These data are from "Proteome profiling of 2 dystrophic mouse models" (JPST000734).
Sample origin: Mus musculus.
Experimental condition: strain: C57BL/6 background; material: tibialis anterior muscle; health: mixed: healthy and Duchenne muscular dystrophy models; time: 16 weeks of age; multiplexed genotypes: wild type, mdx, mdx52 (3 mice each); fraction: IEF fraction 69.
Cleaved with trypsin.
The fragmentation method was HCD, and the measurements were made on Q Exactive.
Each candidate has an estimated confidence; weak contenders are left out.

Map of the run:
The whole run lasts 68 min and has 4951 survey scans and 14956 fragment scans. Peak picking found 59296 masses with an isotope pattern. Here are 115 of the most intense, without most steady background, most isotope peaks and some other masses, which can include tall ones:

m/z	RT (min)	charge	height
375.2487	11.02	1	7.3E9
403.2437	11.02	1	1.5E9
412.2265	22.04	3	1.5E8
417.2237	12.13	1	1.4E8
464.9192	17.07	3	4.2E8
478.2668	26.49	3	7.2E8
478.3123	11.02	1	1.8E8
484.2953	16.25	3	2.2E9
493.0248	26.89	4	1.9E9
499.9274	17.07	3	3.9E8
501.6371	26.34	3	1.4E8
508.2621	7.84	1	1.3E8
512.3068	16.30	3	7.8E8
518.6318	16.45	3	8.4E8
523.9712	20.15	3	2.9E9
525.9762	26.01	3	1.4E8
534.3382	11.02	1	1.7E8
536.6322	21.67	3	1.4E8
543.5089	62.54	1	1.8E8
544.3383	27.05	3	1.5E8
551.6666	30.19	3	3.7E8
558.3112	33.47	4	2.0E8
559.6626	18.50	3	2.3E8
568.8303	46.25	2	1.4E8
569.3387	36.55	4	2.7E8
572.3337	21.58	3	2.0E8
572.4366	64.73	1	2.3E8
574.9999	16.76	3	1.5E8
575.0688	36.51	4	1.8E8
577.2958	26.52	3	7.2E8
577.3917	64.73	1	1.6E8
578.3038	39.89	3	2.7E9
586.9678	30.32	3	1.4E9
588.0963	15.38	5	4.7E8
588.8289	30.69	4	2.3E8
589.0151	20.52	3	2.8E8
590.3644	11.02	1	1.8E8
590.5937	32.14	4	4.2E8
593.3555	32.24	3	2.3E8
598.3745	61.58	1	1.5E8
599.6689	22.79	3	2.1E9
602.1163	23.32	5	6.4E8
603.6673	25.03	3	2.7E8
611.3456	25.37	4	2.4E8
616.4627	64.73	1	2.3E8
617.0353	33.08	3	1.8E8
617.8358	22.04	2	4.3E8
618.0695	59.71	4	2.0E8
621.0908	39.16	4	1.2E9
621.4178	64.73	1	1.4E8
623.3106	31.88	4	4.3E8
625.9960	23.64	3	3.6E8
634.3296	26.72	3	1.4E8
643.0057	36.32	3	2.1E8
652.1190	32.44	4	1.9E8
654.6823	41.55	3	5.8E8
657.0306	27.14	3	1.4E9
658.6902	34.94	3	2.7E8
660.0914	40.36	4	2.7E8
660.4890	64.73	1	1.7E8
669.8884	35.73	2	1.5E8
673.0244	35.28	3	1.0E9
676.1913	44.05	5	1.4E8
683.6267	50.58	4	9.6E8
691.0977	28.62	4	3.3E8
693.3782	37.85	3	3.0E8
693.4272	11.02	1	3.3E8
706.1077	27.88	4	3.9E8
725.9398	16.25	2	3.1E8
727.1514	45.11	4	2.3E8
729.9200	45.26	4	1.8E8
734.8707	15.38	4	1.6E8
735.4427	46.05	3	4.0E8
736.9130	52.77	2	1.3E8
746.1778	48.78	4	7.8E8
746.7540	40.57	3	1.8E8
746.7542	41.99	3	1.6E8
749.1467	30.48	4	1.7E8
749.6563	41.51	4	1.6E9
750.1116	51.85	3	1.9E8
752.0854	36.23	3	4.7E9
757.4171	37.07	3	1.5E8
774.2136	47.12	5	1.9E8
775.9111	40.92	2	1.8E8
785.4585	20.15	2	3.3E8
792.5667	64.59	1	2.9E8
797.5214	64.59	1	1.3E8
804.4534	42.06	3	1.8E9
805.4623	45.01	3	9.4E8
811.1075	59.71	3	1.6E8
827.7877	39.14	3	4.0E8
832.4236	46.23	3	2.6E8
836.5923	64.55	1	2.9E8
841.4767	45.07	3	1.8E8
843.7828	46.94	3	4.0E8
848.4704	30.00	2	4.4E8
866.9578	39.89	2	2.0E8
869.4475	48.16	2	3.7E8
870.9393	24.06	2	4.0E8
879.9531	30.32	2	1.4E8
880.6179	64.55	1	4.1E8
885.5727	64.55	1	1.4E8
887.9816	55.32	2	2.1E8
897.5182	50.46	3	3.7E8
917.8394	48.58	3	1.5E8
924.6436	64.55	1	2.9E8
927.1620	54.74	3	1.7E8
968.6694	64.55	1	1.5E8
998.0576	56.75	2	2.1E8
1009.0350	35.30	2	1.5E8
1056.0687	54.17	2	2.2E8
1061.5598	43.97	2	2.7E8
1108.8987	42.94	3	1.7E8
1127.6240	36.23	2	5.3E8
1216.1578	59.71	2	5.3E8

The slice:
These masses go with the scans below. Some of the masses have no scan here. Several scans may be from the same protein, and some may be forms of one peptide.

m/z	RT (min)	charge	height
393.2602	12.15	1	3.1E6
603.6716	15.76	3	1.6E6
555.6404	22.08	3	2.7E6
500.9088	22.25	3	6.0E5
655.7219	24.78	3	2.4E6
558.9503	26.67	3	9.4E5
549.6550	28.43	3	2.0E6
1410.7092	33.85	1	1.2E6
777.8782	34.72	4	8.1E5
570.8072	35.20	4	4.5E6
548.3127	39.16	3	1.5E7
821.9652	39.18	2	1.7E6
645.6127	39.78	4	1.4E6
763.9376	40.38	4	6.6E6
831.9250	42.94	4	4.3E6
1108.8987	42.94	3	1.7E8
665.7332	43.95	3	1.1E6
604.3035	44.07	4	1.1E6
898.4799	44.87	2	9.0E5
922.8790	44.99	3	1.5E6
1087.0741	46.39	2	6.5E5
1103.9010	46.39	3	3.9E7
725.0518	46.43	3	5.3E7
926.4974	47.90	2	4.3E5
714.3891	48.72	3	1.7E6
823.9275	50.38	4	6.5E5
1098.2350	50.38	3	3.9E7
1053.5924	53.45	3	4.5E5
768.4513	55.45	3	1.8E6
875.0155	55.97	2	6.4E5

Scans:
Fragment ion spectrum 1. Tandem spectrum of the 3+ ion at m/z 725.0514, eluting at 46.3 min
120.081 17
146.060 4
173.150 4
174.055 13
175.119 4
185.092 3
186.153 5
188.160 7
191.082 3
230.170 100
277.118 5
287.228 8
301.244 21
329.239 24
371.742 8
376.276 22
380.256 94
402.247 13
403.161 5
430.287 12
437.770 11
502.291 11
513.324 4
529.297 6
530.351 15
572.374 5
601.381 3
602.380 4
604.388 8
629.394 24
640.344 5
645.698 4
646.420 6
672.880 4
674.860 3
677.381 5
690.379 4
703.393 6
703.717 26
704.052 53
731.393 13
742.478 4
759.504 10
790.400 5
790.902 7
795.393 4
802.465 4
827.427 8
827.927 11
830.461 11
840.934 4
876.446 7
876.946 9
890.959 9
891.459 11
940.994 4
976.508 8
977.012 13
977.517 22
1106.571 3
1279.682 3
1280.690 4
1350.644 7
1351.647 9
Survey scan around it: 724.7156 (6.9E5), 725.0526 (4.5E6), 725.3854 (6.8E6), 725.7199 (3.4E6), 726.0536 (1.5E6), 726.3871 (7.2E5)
Matched peaks: {"376.276": "y1 +K[TMT6plex]", "646.420": "y4 +GGR", "759.504": "y5 +I", "380.256": "y5(2+)", "437.770": "y6(2+) +D", "502.291": "y7(2+) +E", "1279.682": "y9 +FE", "640.344": "y9(2+)", "329.239": "b1 +[TMT6plex]-V", "430.287": "b2 +T", "795.393": "b4 +M[Oxidation]W[Dioxidation]", "572.374": "y3-NH3", "629.394": "y4-NH3", "742.478": "y5-NH3", "371.742": "y5-NH3(2+)", "790.400": "y11-NH3(2+)", "513.324": "b3-CH4SO", "731.393": "b4-CH4SO", "830.461": "b5-CH4SO", "876.446": "b5-H2O", "1106.571": "b7-CH4SO", "1350.644": "b9-CH4SO", "301.244": "a1", "703.717": "precursor-CH4SO(3+)", "120.081": "Imm-F", "230.170": "tag ion", "704.052": "precursor-CH4SO(3+) isotope", "790.902": "y11-NH3(2+) isotope", "1280.690": "y9 isotope", "1351.647": "b9-CH4SO isotope"}
Proposed sequence: [TMT6plex]-VTM[Oxidation]W[Dioxidation]VFEEDIGGRK[TMT6plex]
Posterior probability: 0.90

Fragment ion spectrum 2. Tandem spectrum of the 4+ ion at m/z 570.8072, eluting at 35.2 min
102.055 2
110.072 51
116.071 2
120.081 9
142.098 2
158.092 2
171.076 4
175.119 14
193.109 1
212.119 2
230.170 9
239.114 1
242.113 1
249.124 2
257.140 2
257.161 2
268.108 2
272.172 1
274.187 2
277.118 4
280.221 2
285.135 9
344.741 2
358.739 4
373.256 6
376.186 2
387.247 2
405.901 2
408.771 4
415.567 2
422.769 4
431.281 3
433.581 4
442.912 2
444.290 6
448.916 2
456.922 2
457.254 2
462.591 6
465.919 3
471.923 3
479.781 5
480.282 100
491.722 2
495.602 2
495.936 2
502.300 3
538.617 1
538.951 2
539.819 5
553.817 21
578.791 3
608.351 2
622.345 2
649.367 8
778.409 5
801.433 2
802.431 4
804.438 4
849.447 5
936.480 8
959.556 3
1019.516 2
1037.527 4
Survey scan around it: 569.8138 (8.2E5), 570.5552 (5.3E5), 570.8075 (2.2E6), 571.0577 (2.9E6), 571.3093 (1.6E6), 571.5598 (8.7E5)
Matched peaks: {"175.119": "y1 +R", "274.187": "y2 +V", "373.256": "y3 +V", "502.300": "y4 +E", "649.367": "y5 +F", "778.409": "y6 +E", "849.447": "y7 +A", "936.480": "y8 +S", "1037.527": "y9 +T", "358.739": "b2(2+) +[TMT6plex]-K[TMT6plex]E", "387.247": "b3(2+) +G", "422.769": "b4(2+) +A", "959.556": "b5 +D", "480.282": "b5(2+)", "553.817": "b6(2+) +F", "622.345": "b7(2+) +H", "448.916": "b8(3+) +T", "158.092": "y1-NH3", "257.161": "y2-NH3", "1019.516": "y9-H2O", "578.791": "y10-H2O(2+)", "239.114": "internal HT", "249.124": "internal EF-CO", "257.140": "internal FH-CO", "277.118": "internal EF", "285.135": "internal FH", "376.186": "internal FEV", "102.055": "Imm-E", "110.072": "Imm-H", "120.081": "Imm-F", "230.170": "tag ion"}
Proposed sequence: [TMT6plex]-K[TMT6plex]EGADFHTSAEFEVVR
Posterior probability: 0.99

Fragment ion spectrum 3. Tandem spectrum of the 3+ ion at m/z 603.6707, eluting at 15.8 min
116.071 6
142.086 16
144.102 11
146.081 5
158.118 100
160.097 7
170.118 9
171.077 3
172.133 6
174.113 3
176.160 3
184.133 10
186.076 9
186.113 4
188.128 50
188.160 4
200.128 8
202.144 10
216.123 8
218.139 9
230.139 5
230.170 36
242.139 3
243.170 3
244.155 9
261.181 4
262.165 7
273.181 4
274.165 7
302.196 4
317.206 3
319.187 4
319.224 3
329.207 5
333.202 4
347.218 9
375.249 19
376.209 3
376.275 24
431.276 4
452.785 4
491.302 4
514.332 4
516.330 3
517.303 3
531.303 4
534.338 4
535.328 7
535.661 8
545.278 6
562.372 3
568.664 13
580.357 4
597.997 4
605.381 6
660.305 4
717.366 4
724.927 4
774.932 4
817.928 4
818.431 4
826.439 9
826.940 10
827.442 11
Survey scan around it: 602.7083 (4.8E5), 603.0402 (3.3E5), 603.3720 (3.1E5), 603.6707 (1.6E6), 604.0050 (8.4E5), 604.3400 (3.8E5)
Matched peaks: {"376.275": "y1 +K[TMT6plex]", "491.302": "y2 +D", "317.206": "b1 +[TMT6plex]-S", "531.303": "b6(2+)", "717.366": "b9(2+) +EQD", "597.997": "precursor-NH3(3+)", "230.170": "tag ion"}
Proposed sequence: [TMT6plex]-SK[TMT6plex]NGSEEQDK[TMT6plex]
Posterior probability: 0.50

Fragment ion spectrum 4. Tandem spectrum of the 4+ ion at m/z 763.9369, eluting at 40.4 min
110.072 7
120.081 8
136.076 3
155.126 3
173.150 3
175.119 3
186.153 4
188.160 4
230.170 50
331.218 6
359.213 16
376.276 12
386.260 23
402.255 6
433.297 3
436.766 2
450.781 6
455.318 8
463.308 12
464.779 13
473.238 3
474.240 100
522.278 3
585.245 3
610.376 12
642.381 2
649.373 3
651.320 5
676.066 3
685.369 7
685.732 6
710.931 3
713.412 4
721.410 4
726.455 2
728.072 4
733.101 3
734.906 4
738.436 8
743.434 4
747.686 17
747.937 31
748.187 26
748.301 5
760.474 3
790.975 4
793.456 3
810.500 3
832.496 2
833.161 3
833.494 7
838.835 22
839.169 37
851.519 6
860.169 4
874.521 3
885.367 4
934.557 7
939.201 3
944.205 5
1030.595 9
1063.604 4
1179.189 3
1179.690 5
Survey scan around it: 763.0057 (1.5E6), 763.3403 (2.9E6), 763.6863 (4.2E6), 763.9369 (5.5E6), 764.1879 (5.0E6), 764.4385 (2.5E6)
Matched peaks: {"376.276": "y1 +K[TMT6plex]", "463.308": "y2 +S", "610.376": "y3 +F", "738.436": "y4 +Q", "851.519": "y5 +I", "860.169": "y16(3+)", "359.213": "b1 +[TMT6plex]-E", "474.240": "b2 +D", "464.779": "b4(2+) +PK[TMT6plex]", "685.369": "b8(2+)", "734.906": "b9(2+) +V", "642.381": "b11(3+) +VK[TMT6plex]", "721.410": "y4-NH3", "934.557": "y6-CH4SO", "1063.604": "y7-CH4SO", "331.218": "a1", "747.686": "precursor-CH4SO(4+)", "120.081": "Imm-F", "230.170": "tag ion", "747.937": "precursor-CH4SO(4+) isotope", "748.187": "precursor-CH4SO(4+) 2nd isotope"}
Proposed sequence: [TMT6plex]-EDPK[TMT6plex]PSQEVVK[TMT6plex]EM[Oxidation]IQFSK[TMT6plex] at M+1
Posterior probability: 0.99

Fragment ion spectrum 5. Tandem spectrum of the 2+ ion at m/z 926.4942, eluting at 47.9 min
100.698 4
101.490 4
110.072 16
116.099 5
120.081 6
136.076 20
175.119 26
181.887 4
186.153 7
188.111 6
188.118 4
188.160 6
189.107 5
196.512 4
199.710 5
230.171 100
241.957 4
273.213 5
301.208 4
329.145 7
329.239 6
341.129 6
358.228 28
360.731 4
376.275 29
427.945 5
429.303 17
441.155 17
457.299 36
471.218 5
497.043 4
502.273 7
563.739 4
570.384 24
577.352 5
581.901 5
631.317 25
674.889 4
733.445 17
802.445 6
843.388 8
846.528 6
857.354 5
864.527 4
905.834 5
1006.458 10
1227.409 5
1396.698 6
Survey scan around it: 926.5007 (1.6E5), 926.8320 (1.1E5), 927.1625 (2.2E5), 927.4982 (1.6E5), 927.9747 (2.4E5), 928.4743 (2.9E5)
Matched peaks: {"175.119": "y1 +R", "502.273": "y5", "631.317": "y6 +E", "843.388": "y8 +PD", "1006.458": "y9 +Y", "301.208": "b1 +[TMT6plex]-A", "358.228": "b2 +G", "457.299": "b3 +V", "570.384": "b4 +I", "733.445": "b5 +Y", "846.528": "b6 +I", "273.213": "a1", "429.303": "a3", "136.076": "Imm-Y", "230.171": "tag ion"}
Proposed sequence: [TMT6plex]-AGVIYIYPDEAAANR
Posterior probability: 0.99

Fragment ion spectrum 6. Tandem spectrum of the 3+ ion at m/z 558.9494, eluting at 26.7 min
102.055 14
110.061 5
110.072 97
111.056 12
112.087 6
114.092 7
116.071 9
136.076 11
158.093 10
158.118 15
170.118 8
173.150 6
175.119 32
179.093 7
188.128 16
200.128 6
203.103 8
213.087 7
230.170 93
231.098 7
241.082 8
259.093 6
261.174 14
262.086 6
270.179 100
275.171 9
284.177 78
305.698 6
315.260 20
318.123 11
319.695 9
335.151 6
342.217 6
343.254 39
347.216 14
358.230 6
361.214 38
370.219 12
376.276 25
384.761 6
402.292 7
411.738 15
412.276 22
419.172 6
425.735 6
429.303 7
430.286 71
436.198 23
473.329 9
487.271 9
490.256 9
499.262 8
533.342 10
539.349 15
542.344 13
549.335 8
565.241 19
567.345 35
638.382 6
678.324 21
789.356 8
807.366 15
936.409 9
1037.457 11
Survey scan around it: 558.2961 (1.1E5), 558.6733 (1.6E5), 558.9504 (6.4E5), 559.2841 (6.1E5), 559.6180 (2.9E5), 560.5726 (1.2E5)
Matched peaks: {"175.119": "y1 +R", "335.151": "y2 +C[Carbamidomethyl]", "436.198": "y3 +T", "565.241": "y4 +E", "678.324": "y5 +L", "807.366": "y6 +E", "936.409": "y7 +E", "1037.457": "y8 +T", "343.254": "b1 +[TMT6plex]-I", "430.286": "b2 +S", "567.345": "b3 +H", "284.177": "b3(2+)", "638.382": "b4 +A", "319.695": "b4(2+)", "370.219": "b5(2+) +T", "499.262": "b7(2+) +EE", "158.093": "y1-NH3", "318.123": "y2-NH3", "419.172": "y3-NH3", "789.356": "y6-H2O", "412.276": "b2-H2O", "549.335": "b3-H2O", "275.171": "b3-H2O(2+)", "361.214": "b5-H2O(2+)", "425.735": "b6-H2O(2+)", "490.256": "b7-H2O(2+)", "315.260": "a1", "402.292": "a2", "539.349": "a3", "203.103": "internal TE-CO", "213.087": "internal TE-H2O", "231.098": "internal TE", "241.082": "internal EE-H2O", "259.093": "internal EE", "262.086": "internal TC[Carbamidomethyl]", "102.055": "Imm-E", "110.072": "Imm-H", "112.087": "Imm-R-NH3", "230.170": "tag ion"}
Proposed sequence: [TMT6plex]-ISHATEELETC[Carbamidomethyl]R
Posterior probability: 0.99

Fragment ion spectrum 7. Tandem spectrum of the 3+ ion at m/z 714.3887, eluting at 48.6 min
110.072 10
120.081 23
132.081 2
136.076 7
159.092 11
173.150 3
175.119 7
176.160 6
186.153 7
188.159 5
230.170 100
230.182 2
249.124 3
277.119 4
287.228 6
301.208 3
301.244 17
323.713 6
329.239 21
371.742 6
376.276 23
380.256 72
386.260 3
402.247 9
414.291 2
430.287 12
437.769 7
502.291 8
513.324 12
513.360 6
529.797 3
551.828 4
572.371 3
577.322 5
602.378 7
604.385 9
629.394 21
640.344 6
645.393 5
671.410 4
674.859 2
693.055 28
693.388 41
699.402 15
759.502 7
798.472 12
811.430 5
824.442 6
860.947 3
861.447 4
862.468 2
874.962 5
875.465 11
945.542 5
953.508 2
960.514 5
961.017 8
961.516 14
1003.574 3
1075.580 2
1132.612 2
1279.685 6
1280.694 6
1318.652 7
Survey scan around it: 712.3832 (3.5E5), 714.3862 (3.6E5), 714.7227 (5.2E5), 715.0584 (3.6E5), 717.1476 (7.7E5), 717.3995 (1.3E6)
Compared with scan 1, the neutral mass is about 31.99 Da lighter. Shared peaks include that scan's b2, y1, y5, y5(2+), y6(2+), y7(2+), y9 and y9(2+).
Matched peaks: {"376.276": "y1 +K[TMT6plex]", "323.713": "y4(2+) +GGR", "759.502": "y5 +I", "380.256": "y5(2+)", "437.769": "y6(2+) +D", "1003.574": "y7 +E", "502.291": "y7(2+)", "1132.612": "y8 +E", "1279.685": "y9 +F", "640.344": "y9(2+)", "329.239": "b1 +[TMT6plex]-V", "430.287": "b2 +T", "577.322": "b3 +M[Oxidation]", "862.468": "b5 +WV", "572.371": "y3-NH3", "629.394": "y4-NH3", "371.742": "y5-NH3(2+)", "513.324": "b3-CH4SO", "699.402": "b4-CH4SO", "798.472": "b5-CH4SO", "945.542": "b6-CH4SO", "1318.652": "b9-CH4SO", "301.244": "a1", "693.055": "precursor-CH4SO(3+)", "120.081": "Imm-F", "159.092": "Imm-W", "230.170": "tag ion", "693.388": "precursor-CH4SO(3+) isotope", "1280.694": "y9 isotope"}
Proposed sequence: [TMT6plex]-VTM[Oxidation]WVFEEDIGGRK[TMT6plex]
Posterior probability: 0.99

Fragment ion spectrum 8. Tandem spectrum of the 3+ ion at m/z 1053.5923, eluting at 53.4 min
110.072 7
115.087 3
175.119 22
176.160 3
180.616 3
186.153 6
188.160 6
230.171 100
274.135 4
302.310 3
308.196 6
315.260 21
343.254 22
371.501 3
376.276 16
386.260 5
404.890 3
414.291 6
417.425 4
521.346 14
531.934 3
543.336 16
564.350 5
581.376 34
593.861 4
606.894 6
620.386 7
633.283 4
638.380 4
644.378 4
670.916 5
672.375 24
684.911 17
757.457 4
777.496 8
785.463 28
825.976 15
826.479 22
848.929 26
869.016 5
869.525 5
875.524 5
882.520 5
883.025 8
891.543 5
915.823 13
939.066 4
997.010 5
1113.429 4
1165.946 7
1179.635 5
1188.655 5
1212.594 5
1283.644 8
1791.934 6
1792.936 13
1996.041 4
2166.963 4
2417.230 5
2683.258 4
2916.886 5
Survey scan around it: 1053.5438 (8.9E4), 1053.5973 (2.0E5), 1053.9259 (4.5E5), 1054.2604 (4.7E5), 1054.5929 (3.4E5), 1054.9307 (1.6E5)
Matched peaks: {"175.119": "y1 +R", "581.376": "y5", "777.496": "y7 +PV", "891.543": "y8 +N", "915.823": "y22(3+)", "343.254": "b1 +[TMT6plex]-I", "414.291": "b2 +A", "543.336": "b3 +E", "672.375": "b4 +E", "785.463": "b5 +L", "882.520": "b6 +P", "620.386": "b7(2+) +K[TMT6plex]", "684.911": "b8(2+) +E", "825.976": "b11(2+) +PQG", "939.066": "b13(2+) +II", "564.350": "y5-NH3", "315.260": "a1", "644.378": "a4", "308.196": "internal PPL", "230.171": "tag ion", "826.479": "b11(2+) isotope"}
Proposed sequence: [TMT6plex]-IAEELPK[TMT6plex]EPQGIIAC[Carbamidomethyl]C[Carbamidomethyl]NPVPPLVR
Posterior probability: 0.99

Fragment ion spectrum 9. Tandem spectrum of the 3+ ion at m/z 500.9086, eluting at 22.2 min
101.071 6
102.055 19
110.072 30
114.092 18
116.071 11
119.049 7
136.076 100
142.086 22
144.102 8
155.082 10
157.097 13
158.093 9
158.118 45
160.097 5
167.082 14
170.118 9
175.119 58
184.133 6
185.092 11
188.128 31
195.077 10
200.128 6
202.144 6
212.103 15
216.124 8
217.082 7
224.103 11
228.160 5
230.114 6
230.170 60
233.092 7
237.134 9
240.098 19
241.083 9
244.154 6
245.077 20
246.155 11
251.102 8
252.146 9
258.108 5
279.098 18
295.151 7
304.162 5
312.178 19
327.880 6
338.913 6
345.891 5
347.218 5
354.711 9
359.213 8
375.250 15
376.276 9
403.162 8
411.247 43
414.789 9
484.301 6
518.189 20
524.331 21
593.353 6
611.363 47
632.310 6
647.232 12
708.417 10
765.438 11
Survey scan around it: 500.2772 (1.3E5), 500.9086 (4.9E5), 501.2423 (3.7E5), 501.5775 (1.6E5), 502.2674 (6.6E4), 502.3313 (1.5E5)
Matched peaks: no ion series assigned
Proposed sequence: not identified

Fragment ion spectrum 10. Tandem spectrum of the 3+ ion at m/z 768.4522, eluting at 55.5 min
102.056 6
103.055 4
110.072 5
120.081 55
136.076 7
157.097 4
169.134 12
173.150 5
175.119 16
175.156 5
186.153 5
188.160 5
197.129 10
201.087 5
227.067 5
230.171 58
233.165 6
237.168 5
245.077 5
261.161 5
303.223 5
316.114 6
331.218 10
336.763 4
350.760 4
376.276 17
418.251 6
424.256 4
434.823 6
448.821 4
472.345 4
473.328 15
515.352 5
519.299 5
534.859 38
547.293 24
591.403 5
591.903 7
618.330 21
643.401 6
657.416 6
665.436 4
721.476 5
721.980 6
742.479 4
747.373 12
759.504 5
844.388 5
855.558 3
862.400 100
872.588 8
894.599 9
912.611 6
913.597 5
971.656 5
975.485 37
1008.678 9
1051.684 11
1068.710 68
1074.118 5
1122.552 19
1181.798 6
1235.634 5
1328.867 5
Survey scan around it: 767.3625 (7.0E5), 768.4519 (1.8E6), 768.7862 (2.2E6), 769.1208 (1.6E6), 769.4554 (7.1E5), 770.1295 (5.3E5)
Matched peaks: {"175.119": "y1 +R", "759.504": "y4 +NIK[TMT6plex]", "872.588": "y5 +L", "971.656": "y6 +V", "1068.710": "y7 +P", "534.859": "y7(2+)", "1181.798": "y8 +I", "591.403": "y8(2+)", "1328.867": "y9 +F", "721.476": "y10(2+) +I", "331.218": "b1 +[TMT6plex]-T", "418.251": "b2 +S", "547.293": "b3 +E", "618.330": "b4 +A", "747.373": "b5 +E", "862.400": "b6 +D", "975.485": "b7 +I", "1122.552": "b8 +F", "1235.634": "b9 +I", "515.352": "y2-NH3", "742.479": "y4-NH3", "855.558": "y5-NH3", "1051.684": "y7-NH3", "844.388": "b6-H2O", "303.223": "a1", "519.299": "a3", "169.134": "internal PV-CO", "197.129": "internal PV", "201.087": "internal EA", "227.067": "internal ED-H2O", "233.165": "internal IF-CO", "245.077": "internal ED", "261.161": "internal IF", "316.114": "internal AED", "424.256": "internal PVLN", "894.599": "internal PVLNIK[TMT6plex]", "102.056": "Imm-E", "120.081": "Imm-F", "230.171": "tag ion", "591.903": "y8(2+) isotope", "721.980": "y10(2+) isotope"}
Proposed sequence: [TMT6plex]-TSEAEDIFIPVLNIK[TMT6plex]R
Posterior probability: 0.99

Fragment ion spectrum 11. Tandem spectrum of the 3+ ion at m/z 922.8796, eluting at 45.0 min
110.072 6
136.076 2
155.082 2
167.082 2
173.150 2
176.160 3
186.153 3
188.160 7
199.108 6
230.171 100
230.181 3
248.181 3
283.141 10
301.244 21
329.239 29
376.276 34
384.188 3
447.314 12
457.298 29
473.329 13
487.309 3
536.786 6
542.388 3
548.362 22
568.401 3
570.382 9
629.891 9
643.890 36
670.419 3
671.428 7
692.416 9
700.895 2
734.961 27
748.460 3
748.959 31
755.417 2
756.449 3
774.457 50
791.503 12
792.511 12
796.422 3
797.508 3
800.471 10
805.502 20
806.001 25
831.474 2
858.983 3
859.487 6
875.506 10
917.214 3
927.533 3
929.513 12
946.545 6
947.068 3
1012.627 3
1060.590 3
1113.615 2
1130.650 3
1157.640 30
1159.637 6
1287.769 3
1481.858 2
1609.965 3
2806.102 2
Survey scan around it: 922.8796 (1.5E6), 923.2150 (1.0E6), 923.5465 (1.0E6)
Matched peaks: {"376.276": "y1 +K[TMT6plex]", "447.314": "y2 +A", "548.362": "y3 +T", "774.457": "y5 +PE", "875.506": "y6 +T", "1060.590": "y8 +GQ", "1157.640": "y9 +P", "329.239": "b1 +[TMT6plex]-V", "457.298": "b2 +Q", "570.382": "b3 +I", "671.428": "b4 +T", "800.471": "b5 +E", "929.513": "b6 +E", "643.890": "b7(2+) +K[TMT6plex]", "692.416": "b8(2+) +P", "748.959": "b9(2+) +L", "805.502": "b10(2+) +L", "756.449": "y5-H2O", "301.244": "a1", "542.388": "a3", "155.082": "internal PG", "199.108": "internal TP", "283.141": "internal PGQ", "384.188": "internal PGQT", "487.309": "internal EK[TMT6plex]", "568.401": "internal K[TMT6plex]PL", "230.171": "tag ion", "806.001": "b10(2+) isotope"}
Proposed sequence: [TMT6plex]-VQITEEK[TMT6plex]PLLPGQTPETAK[TMT6plex]
Posterior probability: 0.99

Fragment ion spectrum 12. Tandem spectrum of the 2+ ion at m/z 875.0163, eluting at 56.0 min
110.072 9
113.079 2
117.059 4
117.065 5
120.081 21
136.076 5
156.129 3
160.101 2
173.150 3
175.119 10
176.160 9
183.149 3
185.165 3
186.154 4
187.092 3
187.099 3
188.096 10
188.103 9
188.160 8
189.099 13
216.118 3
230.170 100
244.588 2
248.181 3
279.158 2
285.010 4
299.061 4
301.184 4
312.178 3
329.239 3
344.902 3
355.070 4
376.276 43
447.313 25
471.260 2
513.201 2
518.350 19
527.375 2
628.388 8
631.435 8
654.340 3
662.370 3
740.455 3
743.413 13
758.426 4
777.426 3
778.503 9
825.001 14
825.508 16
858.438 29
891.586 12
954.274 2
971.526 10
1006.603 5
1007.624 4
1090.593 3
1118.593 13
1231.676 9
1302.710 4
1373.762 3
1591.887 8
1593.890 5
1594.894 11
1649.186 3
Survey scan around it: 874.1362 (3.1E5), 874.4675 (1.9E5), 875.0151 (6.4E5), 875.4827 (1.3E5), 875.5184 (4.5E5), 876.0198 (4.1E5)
Matched peaks: {"376.276": "y1 +K[TMT6plex]", "447.313": "y2 +A", "518.350": "y3 +A", "631.435": "y4 +L", "778.503": "y5 +F", "891.586": "y6 +L", "628.388": "b3 +[TMT6plex]-GLK[Succinyl]", "743.413": "b4 +D", "858.438": "b5 +D", "971.526": "b6 +L", "1118.593": "b7 +F", "1231.676": "b8 +L", "1302.710": "b9 +A", "1373.762": "b10 +A", "1090.593": "a7", "120.081": "Imm-F", "230.170": "tag ion"}
Proposed sequence: [TMT6plex]-GLK[Succinyl]DDLFLAAK[TMT6plex]
Posterior probability: 0.90

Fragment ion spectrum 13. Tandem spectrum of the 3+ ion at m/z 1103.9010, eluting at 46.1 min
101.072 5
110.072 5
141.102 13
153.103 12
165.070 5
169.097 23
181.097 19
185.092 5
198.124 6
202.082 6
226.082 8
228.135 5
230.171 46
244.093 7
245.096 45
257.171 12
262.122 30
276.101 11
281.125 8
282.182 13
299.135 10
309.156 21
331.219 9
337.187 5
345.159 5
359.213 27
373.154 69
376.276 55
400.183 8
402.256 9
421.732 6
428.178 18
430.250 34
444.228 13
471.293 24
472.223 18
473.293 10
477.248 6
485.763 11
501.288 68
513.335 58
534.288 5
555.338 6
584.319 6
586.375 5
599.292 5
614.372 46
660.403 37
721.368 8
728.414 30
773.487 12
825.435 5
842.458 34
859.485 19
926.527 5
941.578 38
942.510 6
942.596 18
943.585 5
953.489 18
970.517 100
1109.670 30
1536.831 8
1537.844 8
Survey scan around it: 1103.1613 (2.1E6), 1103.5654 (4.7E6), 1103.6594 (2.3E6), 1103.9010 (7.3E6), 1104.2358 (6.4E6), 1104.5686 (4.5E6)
Matched peaks: {"376.276": "y1 +K[TMT6plex]", "513.335": "y2 +H", "257.171": "y2(2+)", "660.403": "y3 +F", "773.487": "y4 +L", "941.578": "y6 +PA", "471.293": "y6(2+)", "1109.670": "y8 +PA", "555.338": "y8(2+)", "1536.831": "y12", "359.213": "b1 +[TMT6plex]-E", "430.250": "b2 +A", "501.288": "b3 +A", "614.372": "b4 +L", "728.414": "b5 +N", "842.458": "b6 +N", "970.517": "b7 +Q", "825.435": "b6-NH3", "953.489": "b7-NH3", "331.219": "a1", "402.256": "a2", "473.293": "a3", "586.375": "a4", "141.102": "internal PA-CO", "169.097": "internal PA", "185.092": "internal PS", "202.082": "internal SN", "226.082": "internal NE-H2O", "228.135": "internal LN", "244.093": "internal NE", "245.096": "internal PM[Oxidation]", "276.101": "internal M[Oxidation]Q", "281.125": "internal PSN-H2O", "282.182": "internal PAL", "299.135": "internal PSN", "337.187": "internal PAPA", "373.154": "internal QPM[Oxidation]", "428.178": "internal EPSN", "472.223": "internal PM[Oxidation]QV", "101.072": "Imm-Q", "110.072": "Imm-H", "230.171": "tag ion", "1537.844": "y12 isotope"}
Proposed sequence: [TMT6plex]-EAALNNQPM[Oxidation]QVMAEPSNEPAPALFHK[TMT6plex] at M+1
Posterior probability: 0.80
Also possible: [TMT6plex]-EAALNNQPMQVM[Oxidation]AEPSNEPAPALFHK[TMT6plex] at M+1 (confidence 0.15)

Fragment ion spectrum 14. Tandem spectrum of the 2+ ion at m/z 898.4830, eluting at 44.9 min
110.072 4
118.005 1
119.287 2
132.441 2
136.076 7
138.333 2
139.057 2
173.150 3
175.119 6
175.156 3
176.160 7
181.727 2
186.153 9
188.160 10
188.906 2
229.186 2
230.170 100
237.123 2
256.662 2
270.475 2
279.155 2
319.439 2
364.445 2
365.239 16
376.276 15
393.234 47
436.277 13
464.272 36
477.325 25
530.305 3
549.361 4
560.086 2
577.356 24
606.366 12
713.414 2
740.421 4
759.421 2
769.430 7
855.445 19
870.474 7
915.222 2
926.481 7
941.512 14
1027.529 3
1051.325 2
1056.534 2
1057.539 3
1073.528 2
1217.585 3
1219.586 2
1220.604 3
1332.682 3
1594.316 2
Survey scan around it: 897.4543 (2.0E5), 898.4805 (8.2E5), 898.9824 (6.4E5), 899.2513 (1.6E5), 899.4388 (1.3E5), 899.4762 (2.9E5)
Matched peaks: {"376.276": "y1 +K[TMT6plex]", "477.325": "y2 +T", "606.366": "y3 +E", "769.430": "y4 +Y", "870.474": "y5 +T", "941.512": "y6 +A", "1056.534": "y7 +D", "1332.682": "y9 +LY", "393.234": "b1 +[TMT6plex]-Y", "464.272": "b2 +A", "577.356": "b3 +L", "740.421": "b4 +Y", "855.445": "b5 +D", "926.481": "b6 +A", "1027.529": "b7 +T", "365.239": "a1", "436.277": "a2", "549.361": "a3", "136.076": "Imm-Y", "230.170": "tag ion"}
Proposed sequence: [TMT6plex]-YALYDATYETK[TMT6plex]
Posterior probability: 0.99

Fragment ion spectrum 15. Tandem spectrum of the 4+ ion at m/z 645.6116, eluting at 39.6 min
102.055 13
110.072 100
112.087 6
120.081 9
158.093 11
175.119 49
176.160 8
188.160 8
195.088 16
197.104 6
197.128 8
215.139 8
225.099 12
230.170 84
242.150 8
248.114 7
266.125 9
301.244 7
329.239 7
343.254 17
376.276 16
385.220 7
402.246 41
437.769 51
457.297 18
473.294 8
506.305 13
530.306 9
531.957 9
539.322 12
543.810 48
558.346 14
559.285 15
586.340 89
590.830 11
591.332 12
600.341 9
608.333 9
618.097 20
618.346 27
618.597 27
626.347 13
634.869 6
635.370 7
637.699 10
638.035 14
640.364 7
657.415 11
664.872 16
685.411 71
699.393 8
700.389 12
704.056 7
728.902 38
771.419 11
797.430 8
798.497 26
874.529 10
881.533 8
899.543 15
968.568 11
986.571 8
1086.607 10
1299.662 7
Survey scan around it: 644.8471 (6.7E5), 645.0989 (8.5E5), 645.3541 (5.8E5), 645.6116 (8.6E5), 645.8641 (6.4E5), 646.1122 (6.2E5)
Matched peaks: {"175.119": "y1 +R", "402.246": "y3 +NI", "874.529": "y5 +K[TMT6plex]D", "437.769": "y5(2+)", "1086.607": "y7 +PD", "543.810": "y7(2+)", "608.333": "y8(2+) +E", "664.872": "y9(2+) +I", "700.389": "y10(2+) +A", "728.902": "y11(2+) +G", "797.430": "y12(2+) +H", "531.957": "y12(3+)", "343.254": "b1 +[TMT6plex]-L", "457.297": "b2 +N", "586.340": "b3 +E", "685.411": "b4 +V", "798.497": "b5 +I", "899.543": "b6 +T", "986.571": "b7 +S", "590.830": "b9(2+) +HG", "626.347": "b10(2+) +A", "158.093": "y1-NH3", "385.220": "y3-NH3", "881.533": "b6-H2O", "968.568": "b7-H2O", "558.346": "a3", "657.415": "a4", "195.088": "internal HG", "197.104": "internal SH-CO", "197.128": "internal IT-H2O", "215.139": "internal IT", "225.099": "internal SH", "242.150": "internal GAI", "266.125": "internal HGA", "473.294": "internal DK[TMT6plex]", "699.393": "internal EPDK[TMT6plex]", "102.055": "Imm-E", "110.072": "Imm-H", "112.087": "Imm-R-NH3", "230.170": "tag ion", "591.332": "b9(2+) isotope"}
Proposed sequence: [TMT6plex]-LNEVITSHGAIEPDK[TMT6plex]DNIR
Posterior probability: 0.99

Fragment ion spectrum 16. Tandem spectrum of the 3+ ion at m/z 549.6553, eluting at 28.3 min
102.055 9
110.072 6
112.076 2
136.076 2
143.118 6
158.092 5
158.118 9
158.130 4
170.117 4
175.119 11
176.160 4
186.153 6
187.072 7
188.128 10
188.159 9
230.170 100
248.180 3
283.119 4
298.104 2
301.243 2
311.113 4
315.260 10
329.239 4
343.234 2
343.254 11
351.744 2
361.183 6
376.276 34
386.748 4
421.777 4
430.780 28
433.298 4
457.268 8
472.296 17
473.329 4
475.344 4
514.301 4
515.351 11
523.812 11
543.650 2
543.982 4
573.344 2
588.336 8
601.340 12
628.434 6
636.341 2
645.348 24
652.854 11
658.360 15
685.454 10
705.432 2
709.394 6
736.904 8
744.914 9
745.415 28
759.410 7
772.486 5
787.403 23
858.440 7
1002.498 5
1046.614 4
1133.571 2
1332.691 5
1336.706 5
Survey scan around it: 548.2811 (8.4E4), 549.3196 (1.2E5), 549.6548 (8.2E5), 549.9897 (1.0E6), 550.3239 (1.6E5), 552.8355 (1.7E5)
Matched peaks: {"376.276": "y1 +K[TMT6plex]", "351.744": "y4(2+) +GLR", "430.780": "y6(2+) +AS", "1046.614": "y8 +GE", "523.812": "y8(2+)", "588.336": "y9(2+) +E", "652.854": "y10(2+) +E", "343.254": "b1 +[TMT6plex]-L", "472.296": "b2 +E", "601.340": "b3 +E", "658.360": "b4 +G", "787.403": "b5 +E", "858.440": "b6 +A", "1002.498": "b8 +SG", "636.341": "b10(2+) +LR", "515.351": "y2-NH3", "628.434": "y3-NH3", "685.454": "y4-NH3", "343.234": "y4-NH3(2+)", "772.486": "y5-NH3", "386.748": "y5-NH3(2+)", "421.777": "y6-H2O(2+)", "315.260": "a1", "573.344": "a3", "759.410": "a5", "543.650": "precursor-H2O(3+)", "543.982": "precursor-NH3(3+)", "187.072": "internal EG", "102.055": "Imm-E", "230.170": "tag ion"}
Proposed sequence: [TMT6plex]-LEEGEASGLRK[TMT6plex]
Posterior probability: 0.99

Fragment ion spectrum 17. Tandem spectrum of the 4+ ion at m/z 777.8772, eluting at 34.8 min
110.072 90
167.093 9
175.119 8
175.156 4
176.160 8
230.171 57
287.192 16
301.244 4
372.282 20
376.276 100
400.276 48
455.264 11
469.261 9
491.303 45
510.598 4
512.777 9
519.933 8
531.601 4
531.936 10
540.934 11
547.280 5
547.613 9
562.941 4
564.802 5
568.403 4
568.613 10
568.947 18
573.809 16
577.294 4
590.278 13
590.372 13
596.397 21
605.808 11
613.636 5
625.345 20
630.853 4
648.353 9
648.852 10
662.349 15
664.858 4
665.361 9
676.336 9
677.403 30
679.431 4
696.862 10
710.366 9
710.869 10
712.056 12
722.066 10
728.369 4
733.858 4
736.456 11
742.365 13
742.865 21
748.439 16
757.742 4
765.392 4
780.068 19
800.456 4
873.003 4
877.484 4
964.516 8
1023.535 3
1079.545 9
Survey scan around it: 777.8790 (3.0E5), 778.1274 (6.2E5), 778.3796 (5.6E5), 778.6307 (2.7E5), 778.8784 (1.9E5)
Matched peaks: {"376.276": "y1 +K[TMT6plex]", "491.303": "y2 +D", "590.372": "y3 +V", "677.403": "y4 +S", "748.439": "y5 +A", "877.484": "y6 +E", "964.516": "y7 +S", "1079.545": "y8 +D", "287.192": "b1 +[TMT6plex]-G", "400.276": "b2 +I", "596.397": "b4 +PV", "800.456": "b6 +M[Oxidation]G", "469.261": "b7(2+) +H", "512.777": "b8(2+) +S", "577.294": "b9(2+) +E", "605.808": "b10(2+) +G", "662.349": "b11(2+) +I", "742.365": "b12(2+) +C[Carbamidomethyl]", "540.934": "b13(3+) +H", "679.431": "b5-CH4SO", "736.456": "b6-CH4SO", "372.282": "a2", "568.403": "a4", "110.072": "Imm-H", "230.171": "tag ion", "742.865": "b12(2+) isotope"}
Proposed sequence: [TMT6plex]-GIPVM[Oxidation]GHSEGIC[Carbamidomethyl]HM[Oxidation]YVDSEASVDK[TMT6plex]
Posterior probability: 0.99

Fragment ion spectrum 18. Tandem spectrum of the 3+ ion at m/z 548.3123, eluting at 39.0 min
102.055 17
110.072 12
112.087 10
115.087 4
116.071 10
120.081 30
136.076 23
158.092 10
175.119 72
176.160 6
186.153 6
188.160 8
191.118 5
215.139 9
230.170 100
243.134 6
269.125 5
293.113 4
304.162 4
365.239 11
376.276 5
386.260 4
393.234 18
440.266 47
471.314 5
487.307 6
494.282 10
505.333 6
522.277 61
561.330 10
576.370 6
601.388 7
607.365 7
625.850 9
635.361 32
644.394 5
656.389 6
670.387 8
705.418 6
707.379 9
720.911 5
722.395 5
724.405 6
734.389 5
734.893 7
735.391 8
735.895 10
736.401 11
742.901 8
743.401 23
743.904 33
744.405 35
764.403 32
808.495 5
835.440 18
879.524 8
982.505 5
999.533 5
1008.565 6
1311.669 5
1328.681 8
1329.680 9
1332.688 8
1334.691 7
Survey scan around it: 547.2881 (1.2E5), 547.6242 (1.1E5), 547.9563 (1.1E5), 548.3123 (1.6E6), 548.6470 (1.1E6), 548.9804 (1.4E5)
Matched peaks: {"175.119": "y1 +R", "304.162": "y2 +E", "808.495": "y4 +FK[TMT6plex]", "879.524": "y5 +A", "440.266": "y5(2+)", "1008.565": "y6 +E", "561.330": "y7(2+) +L", "625.850": "y8(2+) +E", "393.234": "b1 +[TMT6plex]-Y", "522.277": "b2 +E", "635.361": "b3 +L", "764.403": "b4 +E", "835.440": "b5 +A", "982.505": "b6 +F", "670.387": "b7(2+) +K[TMT6plex]", "158.092": "y1-NH3", "644.394": "y3-NH3", "365.239": "a1", "494.282": "a2", "607.365": "a3", "215.139": "internal EL-CO", "243.134": "internal EL", "487.307": "internal K[TMT6plex]E", "505.333": "internal FK[TMT6plex]", "576.370": "internal AFK[TMT6plex]", "705.418": "internal EAFK[TMT6plex]", "102.055": "Imm-E", "112.087": "Imm-R-NH3", "120.081": "Imm-F", "136.076": "Imm-Y", "230.170": "tag ion"}
Proposed sequence: [TMT6plex]-YELEAFK[TMT6plex]ER
Posterior probability: 0.99

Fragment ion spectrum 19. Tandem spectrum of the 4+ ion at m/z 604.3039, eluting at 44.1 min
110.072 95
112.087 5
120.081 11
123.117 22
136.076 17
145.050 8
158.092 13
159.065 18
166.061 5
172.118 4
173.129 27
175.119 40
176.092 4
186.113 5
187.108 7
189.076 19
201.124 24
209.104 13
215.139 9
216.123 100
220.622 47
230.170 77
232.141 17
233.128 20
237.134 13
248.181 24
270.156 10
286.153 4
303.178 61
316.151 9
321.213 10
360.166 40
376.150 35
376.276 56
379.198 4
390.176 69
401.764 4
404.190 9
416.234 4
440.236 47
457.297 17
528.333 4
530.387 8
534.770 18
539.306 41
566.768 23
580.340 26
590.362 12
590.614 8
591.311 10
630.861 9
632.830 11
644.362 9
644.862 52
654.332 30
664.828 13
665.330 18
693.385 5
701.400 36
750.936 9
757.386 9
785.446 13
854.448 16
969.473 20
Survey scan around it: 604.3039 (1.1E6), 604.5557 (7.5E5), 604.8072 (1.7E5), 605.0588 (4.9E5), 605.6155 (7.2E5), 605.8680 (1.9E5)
Matched peaks: {"175.119": "y1 +R", "232.141": "y2 +G", "303.178": "y3 +A", "440.236": "y4 +H", "220.622": "y4(2+)", "539.306": "y5 +V", "270.156": "y5(2+)", "654.332": "y6 +D", "969.473": "y9 +DSL", "534.770": "y10(2+) +V", "457.297": "b2 +[TMT6plex]-LN", "757.386": "b4 +M[Dioxidation]H", "379.198": "b4(2+)", "566.768": "b7(2+) +PYD", "158.092": "y1-NH3", "286.153": "y3-NH3", "632.830": "y12-H2O(2+)", "664.828": "b9-H2O(2+)", "173.129": "internal TV-CO", "201.124": "internal TV", "209.104": "internal HA", "215.139": "internal LT", "237.134": "internal VH", "316.151": "internal TVD", "376.150": "internal PYD", "110.072": "Imm-H", "112.087": "Imm-R-NH3", "136.076": "Imm-Y", "230.170": "tag ion", "665.330": "b9-H2O(2+) isotope"}
Proposed sequence: [TMT6plex]-LNM[Dioxidation]HPYDLTVDSLDVHAGR
Posterior probability: 0.90

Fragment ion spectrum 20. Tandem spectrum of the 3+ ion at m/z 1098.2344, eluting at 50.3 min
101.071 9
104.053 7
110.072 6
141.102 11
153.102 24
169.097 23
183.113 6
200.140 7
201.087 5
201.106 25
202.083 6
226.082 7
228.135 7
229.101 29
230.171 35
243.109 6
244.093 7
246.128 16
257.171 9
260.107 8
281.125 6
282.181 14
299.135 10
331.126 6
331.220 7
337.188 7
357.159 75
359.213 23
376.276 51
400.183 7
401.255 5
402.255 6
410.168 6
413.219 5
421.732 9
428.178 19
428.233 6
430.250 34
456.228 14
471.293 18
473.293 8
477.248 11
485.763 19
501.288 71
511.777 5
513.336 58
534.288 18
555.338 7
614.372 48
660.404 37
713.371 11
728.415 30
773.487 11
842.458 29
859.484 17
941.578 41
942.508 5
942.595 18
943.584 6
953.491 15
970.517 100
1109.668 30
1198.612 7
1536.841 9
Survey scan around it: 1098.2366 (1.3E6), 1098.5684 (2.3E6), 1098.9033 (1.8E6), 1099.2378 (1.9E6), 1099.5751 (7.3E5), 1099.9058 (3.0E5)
Matched peaks: {"376.276": "y1 +K[TMT6plex]", "513.336": "y2 +H", "257.171": "y2(2+)", "660.404": "y3 +F", "773.487": "y4 +L", "941.578": "y6 +PA", "471.293": "y6(2+)", "1109.668": "y8 +PA", "555.338": "y8(2+)", "1536.841": "y12", "359.213": "b1 +[TMT6plex]-E", "430.250": "b2 +A", "501.288": "b3 +A", "614.372": "b4 +L", "728.415": "b5 +N", "842.458": "b6 +N", "970.517": "b7 +Q", "1198.612": "b9 +PM", "953.491": "b7-NH3", "331.220": "a1", "402.255": "a2", "473.293": "a3", "141.102": "internal PA-CO", "169.097": "internal PA", "200.140": "internal LN-CO", "201.087": "internal AE", "201.106": "internal PM-CO", "202.083": "internal SN", "226.082": "internal NE-H2O", "228.135": "internal LN", "229.101": "internal PM", "243.109": "internal NQ", "244.093": "internal NE", "260.107": "internal MQ", "281.125": "internal PSN-H2O", "282.181": "internal PAL", "299.135": "internal PSN", "331.126": "internal SNE", "337.188": "internal PAPA", "357.159": "internal QPM", "428.178": "internal EPSN", "456.228": "internal PMQV", "101.071": "Imm-Q", "104.053": "Imm-M", "110.072": "Imm-H", "230.171": "tag ion"}
Proposed sequence: [TMT6plex]-EAALNNQPMQVMAEPSNEPAPALFHK[TMT6plex]
Posterior probability: 0.99

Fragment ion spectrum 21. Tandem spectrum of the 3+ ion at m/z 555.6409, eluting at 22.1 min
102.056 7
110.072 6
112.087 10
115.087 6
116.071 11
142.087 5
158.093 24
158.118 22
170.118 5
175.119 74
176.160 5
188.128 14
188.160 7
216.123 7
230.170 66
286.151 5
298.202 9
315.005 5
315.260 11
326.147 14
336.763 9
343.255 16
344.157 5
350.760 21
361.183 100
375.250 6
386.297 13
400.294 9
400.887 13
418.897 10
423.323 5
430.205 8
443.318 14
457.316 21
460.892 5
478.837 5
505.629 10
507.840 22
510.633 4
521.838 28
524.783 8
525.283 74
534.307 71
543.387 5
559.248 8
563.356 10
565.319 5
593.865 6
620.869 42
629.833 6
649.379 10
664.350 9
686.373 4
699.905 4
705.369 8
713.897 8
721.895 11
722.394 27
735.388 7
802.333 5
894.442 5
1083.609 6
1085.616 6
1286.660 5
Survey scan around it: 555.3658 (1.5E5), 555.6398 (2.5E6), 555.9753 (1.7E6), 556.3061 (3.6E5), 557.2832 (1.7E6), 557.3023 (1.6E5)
Matched peaks: {"175.119": "y1 +R", "361.183": "y3 +GE", "343.255": "b1 +[TMT6plex]-L", "350.760": "b2(2+) +K[TMT6plex]", "400.294": "b3(2+) +V", "457.316": "b4(2+) +N", "521.838": "b5(2+) +E", "158.093": "y1-NH3", "286.151": "y2-H2O", "344.157": "y3-NH3", "559.248": "y5-CH4SO", "802.333": "y7-CH4SO", "315.260": "a1", "534.307": "precursor-CH4SO(3+)", "102.056": "Imm-E", "112.087": "Imm-R-NH3", "230.170": "tag ion"}
Proposed sequence: [TMT6plex]-LK[TMT6plex]VNEM[Oxidation]DGER
Posterior probability: 0.99

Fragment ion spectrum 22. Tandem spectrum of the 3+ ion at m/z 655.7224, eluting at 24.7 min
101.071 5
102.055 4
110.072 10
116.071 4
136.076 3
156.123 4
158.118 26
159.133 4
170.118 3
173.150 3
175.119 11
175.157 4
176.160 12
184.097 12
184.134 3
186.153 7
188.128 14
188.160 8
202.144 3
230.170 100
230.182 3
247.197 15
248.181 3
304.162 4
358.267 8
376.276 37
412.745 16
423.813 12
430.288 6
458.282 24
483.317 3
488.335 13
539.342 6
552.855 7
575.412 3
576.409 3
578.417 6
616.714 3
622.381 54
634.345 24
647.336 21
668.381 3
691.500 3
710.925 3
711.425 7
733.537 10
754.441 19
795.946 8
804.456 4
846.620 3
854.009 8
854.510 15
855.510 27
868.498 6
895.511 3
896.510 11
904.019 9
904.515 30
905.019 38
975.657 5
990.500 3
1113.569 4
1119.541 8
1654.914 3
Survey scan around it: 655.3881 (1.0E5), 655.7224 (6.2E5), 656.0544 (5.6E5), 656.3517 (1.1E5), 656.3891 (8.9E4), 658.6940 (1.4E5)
Matched peaks: {"376.276": "y1 +K[TMT6plex]", "733.537": "y2 +K[TMT6plex]", "846.620": "y3 +I", "423.813": "y3(2+)", "975.657": "y4 +E", "488.335": "y4(2+)", "552.855": "y5(2+) +E", "710.925": "y8(2+) +STQ", "754.441": "y9(2+) +S", "458.282": "b1 +[TMT6plex]-K[Succinyl]", "990.500": "b6", "1119.541": "b7 +E", "358.267": "y1-H2O", "430.288": "a1", "101.071": "Imm-Q", "102.055": "Imm-E", "230.170": "tag ion"}
Proposed sequence: [TMT6plex]-K[Succinyl]SSTQEEIK[TMT6plex]K[TMT6plex]
Posterior probability: 0.90

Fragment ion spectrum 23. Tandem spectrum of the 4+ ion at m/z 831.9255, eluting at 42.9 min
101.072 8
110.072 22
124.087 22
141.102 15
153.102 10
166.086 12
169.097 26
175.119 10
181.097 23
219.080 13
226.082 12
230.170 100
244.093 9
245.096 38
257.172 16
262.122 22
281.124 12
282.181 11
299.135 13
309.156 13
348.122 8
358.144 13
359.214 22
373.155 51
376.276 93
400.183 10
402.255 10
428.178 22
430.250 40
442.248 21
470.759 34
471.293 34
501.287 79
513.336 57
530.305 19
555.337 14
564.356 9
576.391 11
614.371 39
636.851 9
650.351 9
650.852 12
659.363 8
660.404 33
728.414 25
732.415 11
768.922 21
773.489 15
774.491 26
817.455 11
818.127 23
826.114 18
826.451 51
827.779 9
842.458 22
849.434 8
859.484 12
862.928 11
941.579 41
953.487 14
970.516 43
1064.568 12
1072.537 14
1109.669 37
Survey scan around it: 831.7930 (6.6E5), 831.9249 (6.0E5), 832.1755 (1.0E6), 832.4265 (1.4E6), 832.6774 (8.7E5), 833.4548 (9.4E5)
Relative to scan 20, the neutral mass is about 31.99 Da heavier. Recurring here: that scan's y2, y2(2+), y3, y4, y6, y6(2+), y8 and y8(2+).
Matched peaks: {"376.276": "y1 +K[TMT6plex]", "513.336": "y2 +H", "257.172": "y2(2+)", "660.404": "y3 +F", "773.489": "y4 +L", "282.181": "y5(3+) +A", "941.579": "y6 +P", "471.293": "y6(2+)", "1109.669": "y8 +PA", "555.337": "y8(2+)", "768.922": "y12(2+)", "359.214": "b1 +[TMT6plex]-E", "430.250": "b2 +A", "501.287": "b3 +A", "614.371": "b4 +L", "728.414": "b5 +N", "842.458": "b6 +N", "970.516": "b7 +Q", "953.487": "b7-NH3", "402.255": "a2", "141.102": "internal PA-CO", "169.097": "internal PA", "219.080": "internal M[Oxidation]A", "226.082": "internal NE-H2O", "244.093": "internal NE", "245.096": "internal PM[Oxidation]", "281.124": "internal PSN-H2O", "299.135": "internal PSN", "348.122": "internal M[Oxidation]AE", "373.155": "internal QPM[Oxidation]", "428.178": "internal EPSN", "101.072": "Imm-Q", "110.072": "Imm-H", "230.170": "tag ion"}
Proposed sequence: [TMT6plex]-EAALNNQPM[Oxidation]QVM[Oxidation]AEPSNEPAPALFHK[TMT6plex]
Posterior probability: 0.99

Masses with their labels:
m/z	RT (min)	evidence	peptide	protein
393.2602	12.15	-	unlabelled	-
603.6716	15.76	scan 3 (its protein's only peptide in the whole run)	[TMT6plex]-SK[TMT6plex]NGSEEQDK[TMT6plex] (only a guess)	Ktn1, if the peptide is right (rests on one peptide)
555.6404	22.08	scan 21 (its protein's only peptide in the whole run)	[TMT6plex]-LK[TMT6plex]VNEM[Oxidation]DGER	Ppfibp1 (rests on one peptide)
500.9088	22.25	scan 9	unlabelled	-
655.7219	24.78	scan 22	[TMT6plex]-K[Succinyl]SSTQEEIK[TMT6plex]K[TMT6plex]	Cfl2
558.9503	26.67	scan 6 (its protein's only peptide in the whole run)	[TMT6plex]-ISHATEELETC[Carbamidomethyl]R	Mia2 (rests on one peptide)
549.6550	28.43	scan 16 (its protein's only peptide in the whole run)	[TMT6plex]-LEEGEASGLRK[TMT6plex]	Cog3 (rests on one peptide)
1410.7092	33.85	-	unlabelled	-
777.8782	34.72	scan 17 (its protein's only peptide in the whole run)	[TMT6plex]-GIPVM[Oxidation]GHSEGIC[Carbamidomethyl]HM[Oxidation]YVDSEASVDK[TMT6plex]	Aldh18a1 (rests on one peptide)
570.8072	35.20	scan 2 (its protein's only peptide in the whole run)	[TMT6plex]-K[TMT6plex]EGADFHTSAEFEVVR	Actr1b (rests on one peptide)
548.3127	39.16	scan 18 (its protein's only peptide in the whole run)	[TMT6plex]-YELEAFK[TMT6plex]ER	Cdc37 (rests on one peptide)
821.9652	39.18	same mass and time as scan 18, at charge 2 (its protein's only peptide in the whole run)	[TMT6plex]-YELEAFK[TMT6plex]ER	Cdc37 (rests on one peptide)
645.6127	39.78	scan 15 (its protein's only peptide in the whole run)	[TMT6plex]-LNEVITSHGAIEPDK[TMT6plex]DNIR	Nmt2 (rests on one peptide)
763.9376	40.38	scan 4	[TMT6plex]-EDPK[TMT6plex]PSQEVVK[TMT6plex]EM[Oxidation]IQFSK[TMT6plex] at M+1	Smyd1
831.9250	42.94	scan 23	[TMT6plex]-EAALNNQPM[Oxidation]QVM[Oxidation]AEPSNEPAPALFHK[TMT6plex]	Smyd1
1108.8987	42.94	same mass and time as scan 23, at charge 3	[TMT6plex]-EAALNNQPM[Oxidation]QVM[Oxidation]AEPSNEPAPALFHK[TMT6plex]	Smyd1
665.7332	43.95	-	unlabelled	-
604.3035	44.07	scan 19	[TMT6plex]-LNM[Dioxidation]HPYDLTVDSLDVHAGR	Ampd1
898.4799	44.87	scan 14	[TMT6plex]-YALYDATYETK[TMT6plex]	Cfl2 (or a close relative)
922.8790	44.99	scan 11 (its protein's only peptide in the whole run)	[TMT6plex]-VQITEEK[TMT6plex]PLLPGQTPETAK[TMT6plex]	Ndrg2 (rests on one peptide)
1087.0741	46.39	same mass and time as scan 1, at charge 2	[TMT6plex]-VTM[Oxidation]W[Dioxidation]VFEEDIGGRK[TMT6plex]	Gpd1
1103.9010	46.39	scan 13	[TMT6plex]-EAALNNQPM[Oxidation]QVMAEPSNEPAPALFHK[TMT6plex] at M+1 (site uncertain)	Smyd1
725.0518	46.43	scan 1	[TMT6plex]-VTM[Oxidation]W[Dioxidation]VFEEDIGGRK[TMT6plex]	Gpd1
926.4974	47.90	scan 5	[TMT6plex]-AGVIYIYPDEAAANR	Ampd1
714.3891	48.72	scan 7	[TMT6plex]-VTM[Oxidation]WVFEEDIGGRK[TMT6plex]	Gpd1
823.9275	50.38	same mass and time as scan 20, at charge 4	[TMT6plex]-EAALNNQPMQVMAEPSNEPAPALFHK[TMT6plex]	Smyd1
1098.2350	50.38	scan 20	[TMT6plex]-EAALNNQPMQVMAEPSNEPAPALFHK[TMT6plex]	Smyd1
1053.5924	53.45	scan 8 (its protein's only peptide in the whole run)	[TMT6plex]-IAEELPK[TMT6plex]EPQGIIAC[Carbamidomethyl]C[Carbamidomethyl]NPVPPLVR	Exosc10 (rests on one peptide)
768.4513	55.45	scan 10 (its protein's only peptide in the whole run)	[TMT6plex]-TSEAEDIFIPVLNIK[TMT6plex]R	Prune1 (rests on one peptide)
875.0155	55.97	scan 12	[TMT6plex]-GLK[Succinyl]DDLFLAAK[TMT6plex]	Smyd1

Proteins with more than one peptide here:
- Scans 4, 12, 13, 20 and 23: 3 peptides of Histone-lysine N-methyltransferase Smyd1 (Smyd1, P97443). These scans cover residues 282-310 and 463-488 of its 490 residues.
- Scans 5 and 19: 2 peptides of AMP deaminase 1 (Ampd1, Q3V1D3). These scans cover residues 210-224 and 346-364 of its 745 residues.
- Scans 14 and 22: 2 peptides of Cofilin-2 (Cfl2, P45591). These scans cover residues 22-31 and 82-92 of its 166 residues. 1 of the peptides could also come from a close relative.